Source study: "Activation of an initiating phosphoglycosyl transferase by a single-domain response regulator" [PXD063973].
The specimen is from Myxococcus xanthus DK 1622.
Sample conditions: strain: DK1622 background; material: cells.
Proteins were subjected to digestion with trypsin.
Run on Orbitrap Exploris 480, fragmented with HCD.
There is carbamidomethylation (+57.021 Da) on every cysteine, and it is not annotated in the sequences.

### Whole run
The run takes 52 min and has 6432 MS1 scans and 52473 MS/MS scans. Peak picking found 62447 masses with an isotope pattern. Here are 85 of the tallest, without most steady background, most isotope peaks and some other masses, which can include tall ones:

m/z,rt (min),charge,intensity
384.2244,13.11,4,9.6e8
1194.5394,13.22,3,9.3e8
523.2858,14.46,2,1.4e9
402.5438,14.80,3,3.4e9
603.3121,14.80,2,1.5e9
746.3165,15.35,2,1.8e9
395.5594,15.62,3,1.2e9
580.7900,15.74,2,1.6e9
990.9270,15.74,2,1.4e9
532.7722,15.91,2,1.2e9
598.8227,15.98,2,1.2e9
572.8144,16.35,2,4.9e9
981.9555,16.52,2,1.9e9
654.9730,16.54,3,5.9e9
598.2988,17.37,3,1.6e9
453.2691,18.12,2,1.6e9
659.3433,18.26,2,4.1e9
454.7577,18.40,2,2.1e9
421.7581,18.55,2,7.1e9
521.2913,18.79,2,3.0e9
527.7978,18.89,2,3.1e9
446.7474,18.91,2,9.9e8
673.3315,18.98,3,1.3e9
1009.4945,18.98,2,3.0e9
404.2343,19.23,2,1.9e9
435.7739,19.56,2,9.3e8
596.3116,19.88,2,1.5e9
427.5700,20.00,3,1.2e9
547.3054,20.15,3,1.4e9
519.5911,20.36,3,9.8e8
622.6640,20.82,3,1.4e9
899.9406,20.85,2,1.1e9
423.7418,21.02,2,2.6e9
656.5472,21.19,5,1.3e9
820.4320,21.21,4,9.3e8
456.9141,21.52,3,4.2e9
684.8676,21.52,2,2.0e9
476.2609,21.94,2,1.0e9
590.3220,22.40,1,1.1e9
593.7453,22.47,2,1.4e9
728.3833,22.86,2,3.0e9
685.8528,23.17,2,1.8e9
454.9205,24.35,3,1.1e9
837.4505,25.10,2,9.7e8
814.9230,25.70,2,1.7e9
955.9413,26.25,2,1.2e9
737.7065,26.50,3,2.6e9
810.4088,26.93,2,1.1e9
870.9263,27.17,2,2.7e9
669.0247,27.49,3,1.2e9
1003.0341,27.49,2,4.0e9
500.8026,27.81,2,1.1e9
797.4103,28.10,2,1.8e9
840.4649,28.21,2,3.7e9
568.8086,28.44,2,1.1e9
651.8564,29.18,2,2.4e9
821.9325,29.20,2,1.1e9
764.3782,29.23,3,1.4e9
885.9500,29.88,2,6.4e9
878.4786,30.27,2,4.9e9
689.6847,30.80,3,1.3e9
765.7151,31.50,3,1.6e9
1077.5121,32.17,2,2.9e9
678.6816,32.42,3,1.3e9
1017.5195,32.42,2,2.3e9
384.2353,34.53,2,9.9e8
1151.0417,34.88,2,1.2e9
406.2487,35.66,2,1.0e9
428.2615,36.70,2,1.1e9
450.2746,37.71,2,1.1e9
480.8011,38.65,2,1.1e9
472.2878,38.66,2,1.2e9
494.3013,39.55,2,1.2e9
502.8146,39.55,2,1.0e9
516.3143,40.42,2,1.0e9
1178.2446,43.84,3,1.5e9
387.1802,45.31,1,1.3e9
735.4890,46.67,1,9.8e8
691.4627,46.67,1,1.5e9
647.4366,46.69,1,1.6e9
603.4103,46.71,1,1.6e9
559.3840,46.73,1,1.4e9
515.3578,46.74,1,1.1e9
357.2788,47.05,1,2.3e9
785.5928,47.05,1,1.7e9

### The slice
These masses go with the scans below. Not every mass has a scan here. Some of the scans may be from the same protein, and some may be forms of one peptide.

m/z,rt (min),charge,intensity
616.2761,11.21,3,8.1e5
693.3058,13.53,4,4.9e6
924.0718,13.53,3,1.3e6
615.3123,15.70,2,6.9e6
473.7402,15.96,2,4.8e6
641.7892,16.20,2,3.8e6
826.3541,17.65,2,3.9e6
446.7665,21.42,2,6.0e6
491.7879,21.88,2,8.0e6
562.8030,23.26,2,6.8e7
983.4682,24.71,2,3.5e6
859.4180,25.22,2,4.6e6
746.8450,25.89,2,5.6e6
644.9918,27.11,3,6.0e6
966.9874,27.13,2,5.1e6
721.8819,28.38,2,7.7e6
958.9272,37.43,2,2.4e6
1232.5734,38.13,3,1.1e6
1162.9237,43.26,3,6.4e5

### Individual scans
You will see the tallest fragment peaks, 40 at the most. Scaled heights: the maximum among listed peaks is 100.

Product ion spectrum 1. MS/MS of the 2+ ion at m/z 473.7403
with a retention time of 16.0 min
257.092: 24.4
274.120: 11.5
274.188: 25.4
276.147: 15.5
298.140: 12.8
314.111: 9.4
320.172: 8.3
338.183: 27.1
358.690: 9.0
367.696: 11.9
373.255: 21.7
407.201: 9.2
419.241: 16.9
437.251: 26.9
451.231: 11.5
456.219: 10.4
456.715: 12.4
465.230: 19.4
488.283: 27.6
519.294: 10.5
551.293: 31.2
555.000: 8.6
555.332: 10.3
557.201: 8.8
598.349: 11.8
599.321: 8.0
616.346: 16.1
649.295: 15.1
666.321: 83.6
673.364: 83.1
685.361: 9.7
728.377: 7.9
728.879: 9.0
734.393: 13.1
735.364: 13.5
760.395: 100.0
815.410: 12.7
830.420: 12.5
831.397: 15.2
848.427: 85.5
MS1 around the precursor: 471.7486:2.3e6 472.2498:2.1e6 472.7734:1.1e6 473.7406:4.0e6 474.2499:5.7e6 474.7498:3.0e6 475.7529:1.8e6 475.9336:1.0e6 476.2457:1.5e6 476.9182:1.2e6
Proposed sequence: WSGQDVVR
How sure: firm, 99%
Alternative assignments: n/a
Ions assigned:
274.120,b2+
274.188,y2+
373.255,y3+
465.230,prec-NH3++
488.283,y4+
557.201,b5-NH3+
599.321,y5-NH3+
616.346,y5+
673.364,y6+
760.395,y7+

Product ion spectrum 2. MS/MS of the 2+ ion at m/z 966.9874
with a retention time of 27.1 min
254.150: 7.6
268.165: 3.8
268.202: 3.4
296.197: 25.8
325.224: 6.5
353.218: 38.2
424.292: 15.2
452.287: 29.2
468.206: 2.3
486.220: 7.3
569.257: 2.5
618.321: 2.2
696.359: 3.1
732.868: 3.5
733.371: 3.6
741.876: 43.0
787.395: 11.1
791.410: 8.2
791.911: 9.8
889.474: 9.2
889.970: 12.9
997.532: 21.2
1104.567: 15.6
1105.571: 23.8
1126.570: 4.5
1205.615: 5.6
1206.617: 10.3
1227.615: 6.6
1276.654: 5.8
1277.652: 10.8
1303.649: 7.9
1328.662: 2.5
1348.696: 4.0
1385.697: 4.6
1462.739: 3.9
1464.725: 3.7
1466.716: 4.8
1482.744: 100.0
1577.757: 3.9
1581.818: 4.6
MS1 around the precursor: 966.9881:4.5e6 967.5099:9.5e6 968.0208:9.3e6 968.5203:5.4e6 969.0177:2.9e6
Proposed sequence: LTAADNAATPIEFTVENR
How sure: tentative, 60%
Alternative assignments: something else, tentative, 40%
Ions assigned:
268.165,b3-H2O+
569.257,b6-NH3+
618.321,y5+
1104.567,y9+
1205.615,y10+
1276.654,y11+

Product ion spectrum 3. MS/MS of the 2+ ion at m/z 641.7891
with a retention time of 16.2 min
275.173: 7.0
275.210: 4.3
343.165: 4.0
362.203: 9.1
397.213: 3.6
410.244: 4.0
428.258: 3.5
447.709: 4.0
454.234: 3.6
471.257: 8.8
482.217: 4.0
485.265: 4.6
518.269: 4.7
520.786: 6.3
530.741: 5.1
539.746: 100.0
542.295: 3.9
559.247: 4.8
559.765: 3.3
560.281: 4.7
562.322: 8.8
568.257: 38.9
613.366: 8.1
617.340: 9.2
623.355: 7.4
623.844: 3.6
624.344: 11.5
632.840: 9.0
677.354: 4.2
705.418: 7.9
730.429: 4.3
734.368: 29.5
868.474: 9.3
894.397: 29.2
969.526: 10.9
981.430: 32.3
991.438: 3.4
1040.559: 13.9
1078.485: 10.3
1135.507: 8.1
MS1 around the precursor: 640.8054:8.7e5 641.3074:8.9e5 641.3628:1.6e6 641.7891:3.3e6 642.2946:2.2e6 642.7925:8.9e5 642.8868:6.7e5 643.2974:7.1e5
Proposed sequence: FGPSCGDSLSGAK
How sure: firm, 99%
Alternative assignments: n/a
Ions assigned:
275.173,y3+
362.203,y4+
482.217,y10-H2O++
530.741,y11-H2O++
539.746,y11++
559.247,y12-H2O++
562.322,y6+
568.257,y12++
677.354,y7+
734.368,y8+
894.397,y9+
981.430,y10+
1078.485,y11+
1135.507,y12+

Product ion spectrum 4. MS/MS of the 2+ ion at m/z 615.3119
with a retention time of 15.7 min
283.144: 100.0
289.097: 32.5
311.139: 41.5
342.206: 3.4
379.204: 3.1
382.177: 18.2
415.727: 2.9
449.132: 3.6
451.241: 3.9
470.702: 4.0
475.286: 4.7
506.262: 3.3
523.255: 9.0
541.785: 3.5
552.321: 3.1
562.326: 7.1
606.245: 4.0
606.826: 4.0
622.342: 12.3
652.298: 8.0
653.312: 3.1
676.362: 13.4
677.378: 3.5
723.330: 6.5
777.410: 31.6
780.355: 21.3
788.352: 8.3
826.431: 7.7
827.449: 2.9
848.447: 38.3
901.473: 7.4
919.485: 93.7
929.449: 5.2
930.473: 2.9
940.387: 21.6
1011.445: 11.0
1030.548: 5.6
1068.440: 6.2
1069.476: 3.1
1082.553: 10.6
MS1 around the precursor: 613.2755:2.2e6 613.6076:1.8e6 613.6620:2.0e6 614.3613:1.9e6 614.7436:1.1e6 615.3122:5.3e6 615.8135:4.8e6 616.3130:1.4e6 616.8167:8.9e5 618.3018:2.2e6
Proposed sequence: FYAATNSSQLK
How sure: firm, 99%
Alternative assignments: n/a
Ions assigned:
283.144,a2+
311.139,b2+
382.177,b3+
451.241,y9-H2O++
475.286,y4+
676.362,y6+
777.410,y7+
848.447,y8+
901.473,y9-H2O+
919.485,y9+
1082.553,y10+

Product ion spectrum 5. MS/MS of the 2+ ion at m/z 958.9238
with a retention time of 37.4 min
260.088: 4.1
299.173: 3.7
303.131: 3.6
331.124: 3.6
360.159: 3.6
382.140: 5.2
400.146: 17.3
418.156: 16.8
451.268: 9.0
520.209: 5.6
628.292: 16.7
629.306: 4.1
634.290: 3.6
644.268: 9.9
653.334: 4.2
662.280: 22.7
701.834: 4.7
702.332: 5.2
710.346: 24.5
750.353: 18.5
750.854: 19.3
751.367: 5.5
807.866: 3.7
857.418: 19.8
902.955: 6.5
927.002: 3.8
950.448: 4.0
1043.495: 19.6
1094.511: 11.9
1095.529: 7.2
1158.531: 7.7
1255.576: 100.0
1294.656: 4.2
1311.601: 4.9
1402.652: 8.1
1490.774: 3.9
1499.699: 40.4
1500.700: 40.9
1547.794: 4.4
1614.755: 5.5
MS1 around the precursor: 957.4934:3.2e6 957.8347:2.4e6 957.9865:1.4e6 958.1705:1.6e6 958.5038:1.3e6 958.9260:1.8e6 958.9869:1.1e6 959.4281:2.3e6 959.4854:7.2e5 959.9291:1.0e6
Proposed sequence: SAGSDPFPDWFGSDYLR
How sure: firm, 99%
Alternative assignments: n/a
Ions assigned:
260.088,int. GSD
303.131,b4+
331.124,int. AGSD
360.159,int. DPF
400.146,b5-H2O+
418.156,b5+
451.268,y3+
628.292,y10++
644.268,b7-H2O+
662.280,b7+
710.346,y6+
750.353,y12++
750.854,y12++ isotope
807.866,y13++
857.418,y7+
1043.495,y8+
1158.531,y9+
1255.576,y10+
1402.652,y11+
1499.699,y12+
1500.700,y12+ isotope

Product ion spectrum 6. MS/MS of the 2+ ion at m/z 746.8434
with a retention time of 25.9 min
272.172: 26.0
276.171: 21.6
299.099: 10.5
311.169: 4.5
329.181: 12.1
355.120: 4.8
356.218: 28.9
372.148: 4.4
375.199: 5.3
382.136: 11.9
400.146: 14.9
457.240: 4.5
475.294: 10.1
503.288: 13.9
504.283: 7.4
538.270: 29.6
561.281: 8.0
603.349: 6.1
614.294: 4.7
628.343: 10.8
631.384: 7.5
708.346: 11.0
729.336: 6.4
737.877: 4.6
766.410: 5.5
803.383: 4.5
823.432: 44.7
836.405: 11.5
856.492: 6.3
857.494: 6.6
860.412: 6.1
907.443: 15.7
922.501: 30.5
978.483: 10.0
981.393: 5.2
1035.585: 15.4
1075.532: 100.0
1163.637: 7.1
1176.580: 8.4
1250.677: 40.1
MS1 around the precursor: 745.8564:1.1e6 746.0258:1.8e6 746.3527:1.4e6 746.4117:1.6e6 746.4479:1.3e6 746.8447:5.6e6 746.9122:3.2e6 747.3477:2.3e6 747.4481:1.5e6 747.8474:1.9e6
Proposed sequence: DGGSTPAAQFWEAR
How sure: firm, 99%
Alternative assignments: n/a
Ions assigned:
299.099,b4-H2O+
375.199,y3+
400.146,b5-H2O+
538.270,y9++
561.281,y4+
708.346,y5+
836.405,y6+
907.443,y7+
978.483,y8+
1075.532,y9+
1176.580,y10+
Another precursor seems to contribute: LQSQLVGYVTVER (2+), giving b3+ 329.181, b4+ 457.240, y5+ 603.349, y6+ 766.410, y7+ 823.432, y8+ 922.501, y9+ 1035.585, y10+ 1163.637, y11+ 1250.677

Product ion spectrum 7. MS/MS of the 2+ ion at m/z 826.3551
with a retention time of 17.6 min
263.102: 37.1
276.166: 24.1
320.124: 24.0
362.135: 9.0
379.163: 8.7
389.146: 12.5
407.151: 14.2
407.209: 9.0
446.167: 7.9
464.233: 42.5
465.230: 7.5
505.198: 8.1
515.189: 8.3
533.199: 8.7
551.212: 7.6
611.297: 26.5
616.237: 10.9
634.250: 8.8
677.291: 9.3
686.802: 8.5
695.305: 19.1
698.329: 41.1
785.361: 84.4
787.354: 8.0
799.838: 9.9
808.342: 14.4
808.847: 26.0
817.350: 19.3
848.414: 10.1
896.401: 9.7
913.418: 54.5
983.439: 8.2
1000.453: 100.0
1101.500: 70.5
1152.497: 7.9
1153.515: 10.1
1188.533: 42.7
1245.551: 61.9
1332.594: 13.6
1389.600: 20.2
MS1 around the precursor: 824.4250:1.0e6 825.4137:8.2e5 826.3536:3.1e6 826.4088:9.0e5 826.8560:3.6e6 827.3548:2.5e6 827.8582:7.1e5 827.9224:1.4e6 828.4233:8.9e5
Proposed sequence: FDGSGSTSQSSFGMTR
How sure: firm, 99%
Alternative assignments: n/a
Ions assigned:
263.102,b2+
276.166,y2+
320.124,b3+
379.163,int. SSFG
389.146,b4-H2O+
407.209,y3+
446.167,b5-H2O+
464.233,y4+
533.199,b6-H2O+
551.212,b6+
611.297,y5+
634.250,b7-H2O+
695.305,y14++
698.329,y6+
785.361,y7+
817.350,prec-H2O++
896.401,y8-NH3+
913.418,y8+
1000.453,y9+
1101.500,y10+
1188.533,y11+
1245.551,y12+
1332.594,y13+
1389.600,y14+

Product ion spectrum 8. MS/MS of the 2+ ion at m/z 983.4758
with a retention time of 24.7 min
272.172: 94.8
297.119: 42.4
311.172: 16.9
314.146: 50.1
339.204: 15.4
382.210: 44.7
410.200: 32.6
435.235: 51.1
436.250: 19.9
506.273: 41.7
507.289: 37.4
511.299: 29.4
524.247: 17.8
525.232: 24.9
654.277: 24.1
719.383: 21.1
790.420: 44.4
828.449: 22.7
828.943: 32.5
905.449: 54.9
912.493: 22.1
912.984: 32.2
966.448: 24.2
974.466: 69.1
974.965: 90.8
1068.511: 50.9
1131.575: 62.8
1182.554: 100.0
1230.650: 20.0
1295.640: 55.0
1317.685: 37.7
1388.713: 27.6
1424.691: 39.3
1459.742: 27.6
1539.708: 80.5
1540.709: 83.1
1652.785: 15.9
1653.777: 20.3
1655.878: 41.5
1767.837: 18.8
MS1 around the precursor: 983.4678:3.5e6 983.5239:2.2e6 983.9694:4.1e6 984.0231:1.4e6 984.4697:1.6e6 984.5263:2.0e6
Proposed sequence: QANIDELNYDANVAYPR
How sure: good, 90%
Alternative assignments: n/a
Ions assigned:
272.172,y2+
297.119,b3-NH3+
314.146,b3+
410.200,b4-NH3+
435.235,y3+
506.273,y4+
524.247,b5-H2O+
525.232,b5-NH3+
654.277,b6-NH3+
719.383,y6+
790.420,y7+
905.449,y8+
974.466,prec-H2O++
974.965,prec-NH3++
1068.511,y9+
1182.554,y10+
1295.640,y11+
1424.691,y12+
1539.708,y13+
1540.709,y13+ isotope
1652.785,y14+
1653.777,y14+ isotope

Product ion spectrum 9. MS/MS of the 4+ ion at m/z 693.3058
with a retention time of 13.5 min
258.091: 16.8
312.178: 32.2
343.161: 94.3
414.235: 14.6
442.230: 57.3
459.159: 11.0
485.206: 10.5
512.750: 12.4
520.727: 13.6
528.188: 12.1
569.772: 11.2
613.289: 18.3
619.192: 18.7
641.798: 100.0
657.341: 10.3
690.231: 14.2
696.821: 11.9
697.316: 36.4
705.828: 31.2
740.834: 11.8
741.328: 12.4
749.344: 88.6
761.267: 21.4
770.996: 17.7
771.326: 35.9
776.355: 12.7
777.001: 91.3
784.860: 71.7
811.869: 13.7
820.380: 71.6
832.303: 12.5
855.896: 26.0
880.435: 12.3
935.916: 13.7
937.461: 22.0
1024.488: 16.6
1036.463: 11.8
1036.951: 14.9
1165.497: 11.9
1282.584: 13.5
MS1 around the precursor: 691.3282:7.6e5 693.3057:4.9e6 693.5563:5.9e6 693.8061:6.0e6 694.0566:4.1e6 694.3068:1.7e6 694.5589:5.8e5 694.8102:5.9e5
Proposed sequence: NLDVPCSNCAAASQGSNSGGSSSHIHR
How sure: firm, 99%
Alternative assignments: n/a
Ions assigned:
258.091,int. PC
312.178,y2+
343.161,b3+
414.235,a4+
442.230,b4+
512.750,y10++
569.772,y11++
613.289,y12++
641.798,y13++
690.231,int. PCSNCA
696.821,y14-H2O++
697.316,y14-NH3++
705.828,y14++
740.834,y15-NH3++
749.344,y15++
776.355,y16-NH3++
777.001,y23+++
784.860,y16++
811.869,y17-NH3++
820.380,y17++
855.896,y18++
880.435,y8+
935.916,y19++
937.461,y9+
1024.488,y10+
1282.584,y13+

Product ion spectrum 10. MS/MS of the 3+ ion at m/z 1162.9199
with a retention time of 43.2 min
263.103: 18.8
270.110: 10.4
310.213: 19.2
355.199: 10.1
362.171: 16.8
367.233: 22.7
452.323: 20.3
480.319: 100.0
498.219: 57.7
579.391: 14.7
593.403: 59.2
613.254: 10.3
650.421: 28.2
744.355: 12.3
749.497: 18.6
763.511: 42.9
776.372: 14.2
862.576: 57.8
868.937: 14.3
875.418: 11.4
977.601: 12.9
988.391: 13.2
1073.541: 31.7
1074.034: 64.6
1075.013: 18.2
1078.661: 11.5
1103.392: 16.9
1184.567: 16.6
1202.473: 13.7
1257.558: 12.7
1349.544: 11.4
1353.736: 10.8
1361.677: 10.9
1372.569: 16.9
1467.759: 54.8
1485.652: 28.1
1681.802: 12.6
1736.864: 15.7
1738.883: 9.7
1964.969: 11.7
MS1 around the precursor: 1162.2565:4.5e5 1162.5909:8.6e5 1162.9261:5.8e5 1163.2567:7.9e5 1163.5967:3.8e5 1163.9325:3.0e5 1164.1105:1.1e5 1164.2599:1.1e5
Proposed sequence: not identified

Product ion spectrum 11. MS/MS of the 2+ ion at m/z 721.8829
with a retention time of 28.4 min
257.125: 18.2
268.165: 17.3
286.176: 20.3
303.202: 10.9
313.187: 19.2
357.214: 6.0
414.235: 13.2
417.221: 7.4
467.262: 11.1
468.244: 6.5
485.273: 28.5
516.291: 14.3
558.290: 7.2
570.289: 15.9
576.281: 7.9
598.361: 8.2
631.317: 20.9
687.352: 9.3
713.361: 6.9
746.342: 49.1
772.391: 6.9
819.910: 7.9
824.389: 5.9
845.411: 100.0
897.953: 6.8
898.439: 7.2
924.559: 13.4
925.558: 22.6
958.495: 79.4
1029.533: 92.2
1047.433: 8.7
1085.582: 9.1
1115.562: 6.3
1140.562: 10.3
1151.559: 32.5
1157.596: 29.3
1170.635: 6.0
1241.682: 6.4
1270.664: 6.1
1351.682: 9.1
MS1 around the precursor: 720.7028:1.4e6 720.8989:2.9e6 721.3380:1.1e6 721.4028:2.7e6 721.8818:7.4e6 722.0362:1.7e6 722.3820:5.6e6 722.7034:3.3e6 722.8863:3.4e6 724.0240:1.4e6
Proposed sequence: TALQAIVDDVQNR
How sure: firm, 99%
Alternative assignments: n/a
Ions assigned:
268.165,b3-H2O+
286.176,b3+
313.187,int. ALQ
414.235,b4+
417.221,y3+
467.262,b5-H2O+
468.244,b5-NH3+
485.273,b5+
516.291,y4+
570.289,y10-H2O++
598.361,b6+
631.317,y5+
746.342,y6+
845.411,y7+
958.495,y8+
1029.533,y9+
1140.562,y10-NH3+
1157.596,y10+

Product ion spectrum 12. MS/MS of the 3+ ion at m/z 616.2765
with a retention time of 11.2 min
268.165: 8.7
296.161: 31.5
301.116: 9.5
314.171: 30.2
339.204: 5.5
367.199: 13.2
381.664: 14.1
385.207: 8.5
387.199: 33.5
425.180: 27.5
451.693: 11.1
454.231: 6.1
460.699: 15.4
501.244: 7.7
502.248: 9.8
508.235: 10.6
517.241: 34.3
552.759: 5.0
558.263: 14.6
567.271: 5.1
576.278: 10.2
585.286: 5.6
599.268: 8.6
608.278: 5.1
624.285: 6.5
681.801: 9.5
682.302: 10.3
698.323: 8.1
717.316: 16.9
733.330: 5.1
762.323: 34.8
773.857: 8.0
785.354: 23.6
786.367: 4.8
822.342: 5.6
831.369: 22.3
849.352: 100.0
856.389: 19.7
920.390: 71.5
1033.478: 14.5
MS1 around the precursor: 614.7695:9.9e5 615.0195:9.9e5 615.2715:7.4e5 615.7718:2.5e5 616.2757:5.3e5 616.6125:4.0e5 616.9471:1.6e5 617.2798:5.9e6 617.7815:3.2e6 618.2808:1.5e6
Proposed sequence: GQDLADEDGN[Deamidated]GNRTEVR
How sure: fair, 65%
Alternative assignments: GQDLADEDGNGN[Deamidated]RTEVR, speculative, 15%; something else, speculative, 20%
Ions assigned for the first candidate:
301.116,b3+
502.248,y9++
624.285,y11++
681.801,y12++
682.302,y12++ isotope
717.316,y13++
773.857,y14++
831.369,y15++

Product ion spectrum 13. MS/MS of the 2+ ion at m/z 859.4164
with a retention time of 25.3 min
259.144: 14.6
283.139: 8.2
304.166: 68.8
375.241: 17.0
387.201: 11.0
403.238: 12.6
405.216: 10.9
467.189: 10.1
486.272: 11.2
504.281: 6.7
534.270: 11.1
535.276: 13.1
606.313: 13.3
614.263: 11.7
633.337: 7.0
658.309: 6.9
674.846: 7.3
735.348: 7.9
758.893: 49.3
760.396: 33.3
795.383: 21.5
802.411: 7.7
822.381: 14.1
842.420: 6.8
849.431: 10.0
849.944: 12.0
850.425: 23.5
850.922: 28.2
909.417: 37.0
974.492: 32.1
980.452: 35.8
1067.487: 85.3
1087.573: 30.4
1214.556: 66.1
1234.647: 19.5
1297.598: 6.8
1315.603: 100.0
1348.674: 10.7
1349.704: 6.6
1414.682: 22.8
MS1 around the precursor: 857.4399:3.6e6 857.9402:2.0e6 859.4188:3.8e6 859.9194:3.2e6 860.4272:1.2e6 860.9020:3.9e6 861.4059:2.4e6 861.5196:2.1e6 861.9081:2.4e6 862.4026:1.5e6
Proposed sequence: FGVVTFSASSEATDTAK
How sure: firm, 99%
Alternative assignments: n/a
Ions assigned:
304.166,b3+
375.241,a4+
403.238,b4+
486.272,b5-H2O+
504.281,b5+
535.276,y5+
606.313,y6+
633.337,b6-H2O+
658.309,y13++
735.348,y7+
822.381,y8+
850.425,prec-H2O++
850.922,prec-H2O++ isotope
909.417,y9+
980.452,y10+
1067.487,y11+
1214.556,y12+
1297.598,y13-H2O+
1315.603,y13+
1414.682,y14+

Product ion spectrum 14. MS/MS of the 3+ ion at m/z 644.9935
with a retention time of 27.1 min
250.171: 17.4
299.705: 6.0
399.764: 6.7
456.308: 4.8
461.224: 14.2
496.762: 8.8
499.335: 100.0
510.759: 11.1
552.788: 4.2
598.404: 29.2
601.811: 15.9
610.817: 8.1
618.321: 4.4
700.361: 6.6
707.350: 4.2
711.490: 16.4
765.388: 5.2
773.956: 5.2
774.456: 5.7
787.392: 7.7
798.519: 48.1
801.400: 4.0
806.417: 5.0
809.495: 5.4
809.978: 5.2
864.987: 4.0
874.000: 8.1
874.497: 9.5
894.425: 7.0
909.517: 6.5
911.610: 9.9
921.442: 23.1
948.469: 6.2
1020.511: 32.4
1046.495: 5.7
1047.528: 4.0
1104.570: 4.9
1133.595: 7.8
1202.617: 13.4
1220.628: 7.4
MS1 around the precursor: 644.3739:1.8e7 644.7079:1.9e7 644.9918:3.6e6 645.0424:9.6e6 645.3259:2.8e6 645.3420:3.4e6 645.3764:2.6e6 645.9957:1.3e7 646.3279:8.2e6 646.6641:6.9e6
Proposed sequence: LTAADNAATPIEFTVENR
How sure: tentative, 60%
Alternative assignments: something else, tentative, 40%
Ions assigned:
552.788,y9++
618.321,y5+
765.388,y6+
894.425,y7+
1104.570,y9+
Another precursor seems to contribute: LAEAGHQVDVLSLVPVKR (3+), giving y4+ 499.335, y5+ 598.404, b7+ 707.350, y6+ 711.490, y7+ 798.519, b8+ 806.417, y8+ 911.610, b9+ 921.442, b10+ 1020.511, b11+ 1133.595, b12+ 1220.628

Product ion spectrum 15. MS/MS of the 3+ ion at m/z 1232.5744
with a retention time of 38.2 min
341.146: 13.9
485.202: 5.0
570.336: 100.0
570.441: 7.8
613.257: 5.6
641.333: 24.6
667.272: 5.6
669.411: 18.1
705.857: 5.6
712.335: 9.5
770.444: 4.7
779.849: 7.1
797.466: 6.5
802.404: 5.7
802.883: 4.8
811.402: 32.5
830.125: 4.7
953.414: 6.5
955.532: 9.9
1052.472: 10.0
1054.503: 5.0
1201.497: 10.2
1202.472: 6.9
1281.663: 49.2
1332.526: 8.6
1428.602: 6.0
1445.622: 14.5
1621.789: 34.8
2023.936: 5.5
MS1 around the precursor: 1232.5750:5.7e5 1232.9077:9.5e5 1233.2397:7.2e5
Proposed sequence: AATCFTCGFNAMILLTDGEPNEPGGDSAQVPAQVR via the M+1 peak
How sure: good, 90%
Alternative assignments: n/a
Ions assigned:
341.146,int. EPN
485.202,int. PGGDSA
570.336,y5+
641.333,y13++
669.411,y6+
705.857,y14++
797.466,y7+
802.404,y16-H2O++
802.883,y16-NH3++
811.402,y16++
955.532,y9+
1201.497,b11+
1281.663,y13+
1332.526,b12+
1428.602,b13-NH3+
1445.622,b13+
1621.789,y16+
2023.936,y20+

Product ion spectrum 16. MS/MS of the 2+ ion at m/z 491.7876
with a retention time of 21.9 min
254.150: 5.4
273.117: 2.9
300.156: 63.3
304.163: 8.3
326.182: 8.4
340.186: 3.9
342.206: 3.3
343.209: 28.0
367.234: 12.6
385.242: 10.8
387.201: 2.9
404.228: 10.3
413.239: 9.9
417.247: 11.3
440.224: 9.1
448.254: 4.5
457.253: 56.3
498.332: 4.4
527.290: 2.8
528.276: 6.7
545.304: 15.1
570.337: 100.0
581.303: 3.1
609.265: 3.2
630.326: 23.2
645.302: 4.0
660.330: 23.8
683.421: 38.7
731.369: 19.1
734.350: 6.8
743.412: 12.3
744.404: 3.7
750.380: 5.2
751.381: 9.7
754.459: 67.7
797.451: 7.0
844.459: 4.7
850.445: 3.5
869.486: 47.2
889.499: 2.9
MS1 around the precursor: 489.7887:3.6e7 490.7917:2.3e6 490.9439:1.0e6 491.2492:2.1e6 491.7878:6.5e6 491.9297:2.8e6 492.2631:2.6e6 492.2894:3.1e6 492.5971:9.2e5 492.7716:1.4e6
Proposed sequence: LDALLNPAR
How sure: firm, 99%
Alternative assignments: n/a
Ions assigned:
300.156,b3+
326.182,y3-NH3+
343.209,y3+
385.242,a4+
413.239,b4+
440.224,y4-NH3+
457.253,y4+
570.337,y5+
683.421,y6+
754.459,y7+
869.486,y8+
Another precursor seems to contribute: KQFPELADQLER (3+), giving y2+ 304.163, b3+ 404.228, y3+ 417.247, y4+ 545.304, b5+ 630.326, y5+ 660.330, y6+ 731.369, b6+ 743.412, y7+ 844.459

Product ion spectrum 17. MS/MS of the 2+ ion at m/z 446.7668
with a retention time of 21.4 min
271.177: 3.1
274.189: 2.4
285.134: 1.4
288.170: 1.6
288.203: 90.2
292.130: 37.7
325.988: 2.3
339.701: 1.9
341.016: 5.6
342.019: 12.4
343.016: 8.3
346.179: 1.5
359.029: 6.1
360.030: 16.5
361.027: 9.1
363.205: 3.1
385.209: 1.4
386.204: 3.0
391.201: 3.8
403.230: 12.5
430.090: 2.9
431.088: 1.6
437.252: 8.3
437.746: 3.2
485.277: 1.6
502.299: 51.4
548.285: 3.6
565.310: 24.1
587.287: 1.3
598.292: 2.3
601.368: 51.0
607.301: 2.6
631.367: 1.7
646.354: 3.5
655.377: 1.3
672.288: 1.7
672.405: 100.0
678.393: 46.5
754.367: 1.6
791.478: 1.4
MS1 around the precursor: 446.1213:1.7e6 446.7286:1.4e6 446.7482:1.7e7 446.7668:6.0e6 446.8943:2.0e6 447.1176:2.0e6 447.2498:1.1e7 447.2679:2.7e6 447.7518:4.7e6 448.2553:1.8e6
Proposed sequence: TLIQYVR
How sure: firm, 98%
Alternative assignments: n/a
Ions assigned:
274.189,y2+
339.701,y5++
437.252,y3+
548.285,y4-NH3+
565.310,y4+
678.393,y5+
791.478,y6+

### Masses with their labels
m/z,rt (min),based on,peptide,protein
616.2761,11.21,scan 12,GQDLADEDGN[Deamidated]GNRTEVR (uncertain),"Uncharacterized protein (Q1DCK1), if the peptide is right"
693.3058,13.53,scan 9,NLDVPCSNCAAASQGSNSGGSSSHIHR,Uncharacterized protein (Q1DCK1)
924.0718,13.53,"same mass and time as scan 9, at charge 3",NLDVPCSNCAAASQGSNSGGSSSHIHR,Uncharacterized protein (Q1DCK1)
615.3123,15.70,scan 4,FYAATNSSQLK,Uncharacterized protein (Q1DCK1)
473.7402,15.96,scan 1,WSGQDVVR,Uncharacterized protein (Q1DCK1)
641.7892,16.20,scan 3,FGPSCGDSLSGAK,Uncharacterized protein (Q1DCK1)
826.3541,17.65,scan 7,FDGSGSTSQSSFGMTR,Uncharacterized protein (Q1DCK1)
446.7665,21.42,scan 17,TLIQYVR,Uncharacterized protein (Q1DCK1)
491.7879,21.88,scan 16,LDALLNPAR,Uncharacterized protein (Q1DCK1)
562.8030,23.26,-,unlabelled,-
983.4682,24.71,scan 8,QANIDELNYDANVAYPR,Uncharacterized protein (Q1DCK1)
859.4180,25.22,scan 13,FGVVTFSASSEATDTAK,Uncharacterized protein (Q1DCK1)
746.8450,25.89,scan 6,DGGSTPAAQFWEAR,Uncharacterized protein (Q1DCK1)
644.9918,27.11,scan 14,LTAADNAATPIEFTVENR (uncertain),"Uncharacterized protein (Q1DCK1), if the peptide is right"
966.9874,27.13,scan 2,LTAADNAATPIEFTVENR (uncertain),"Uncharacterized protein (Q1DCK1), if the peptide is right"
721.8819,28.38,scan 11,TALQAIVDDVQNR,Uncharacterized protein (Q1DCK1)
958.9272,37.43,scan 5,SAGSDPFPDWFGSDYLR,Uncharacterized protein (Q1DCK1)
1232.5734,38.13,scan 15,AATCFTCGFNAMILLTDGEPNEPGGDSAQVPAQVR via the M+1 peak,Uncharacterized protein (Q1DCK1)
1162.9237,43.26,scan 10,unlabelled,-

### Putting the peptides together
- Scans 1, 3, 4, 5, 6, 7, 8, 9, 11, 13, 15, 16 and 17: 13 peptides of Uncharacterized protein (MXAN_1365, Q1DCK1). These scans cover residues 36-44, 98-114, 135-150, 241-265, 269-281, 318-334, 347-408, 457-480, 564-577 and 689-695 of its 1494 residues. Scans 2, 12 and 14 may belong here too.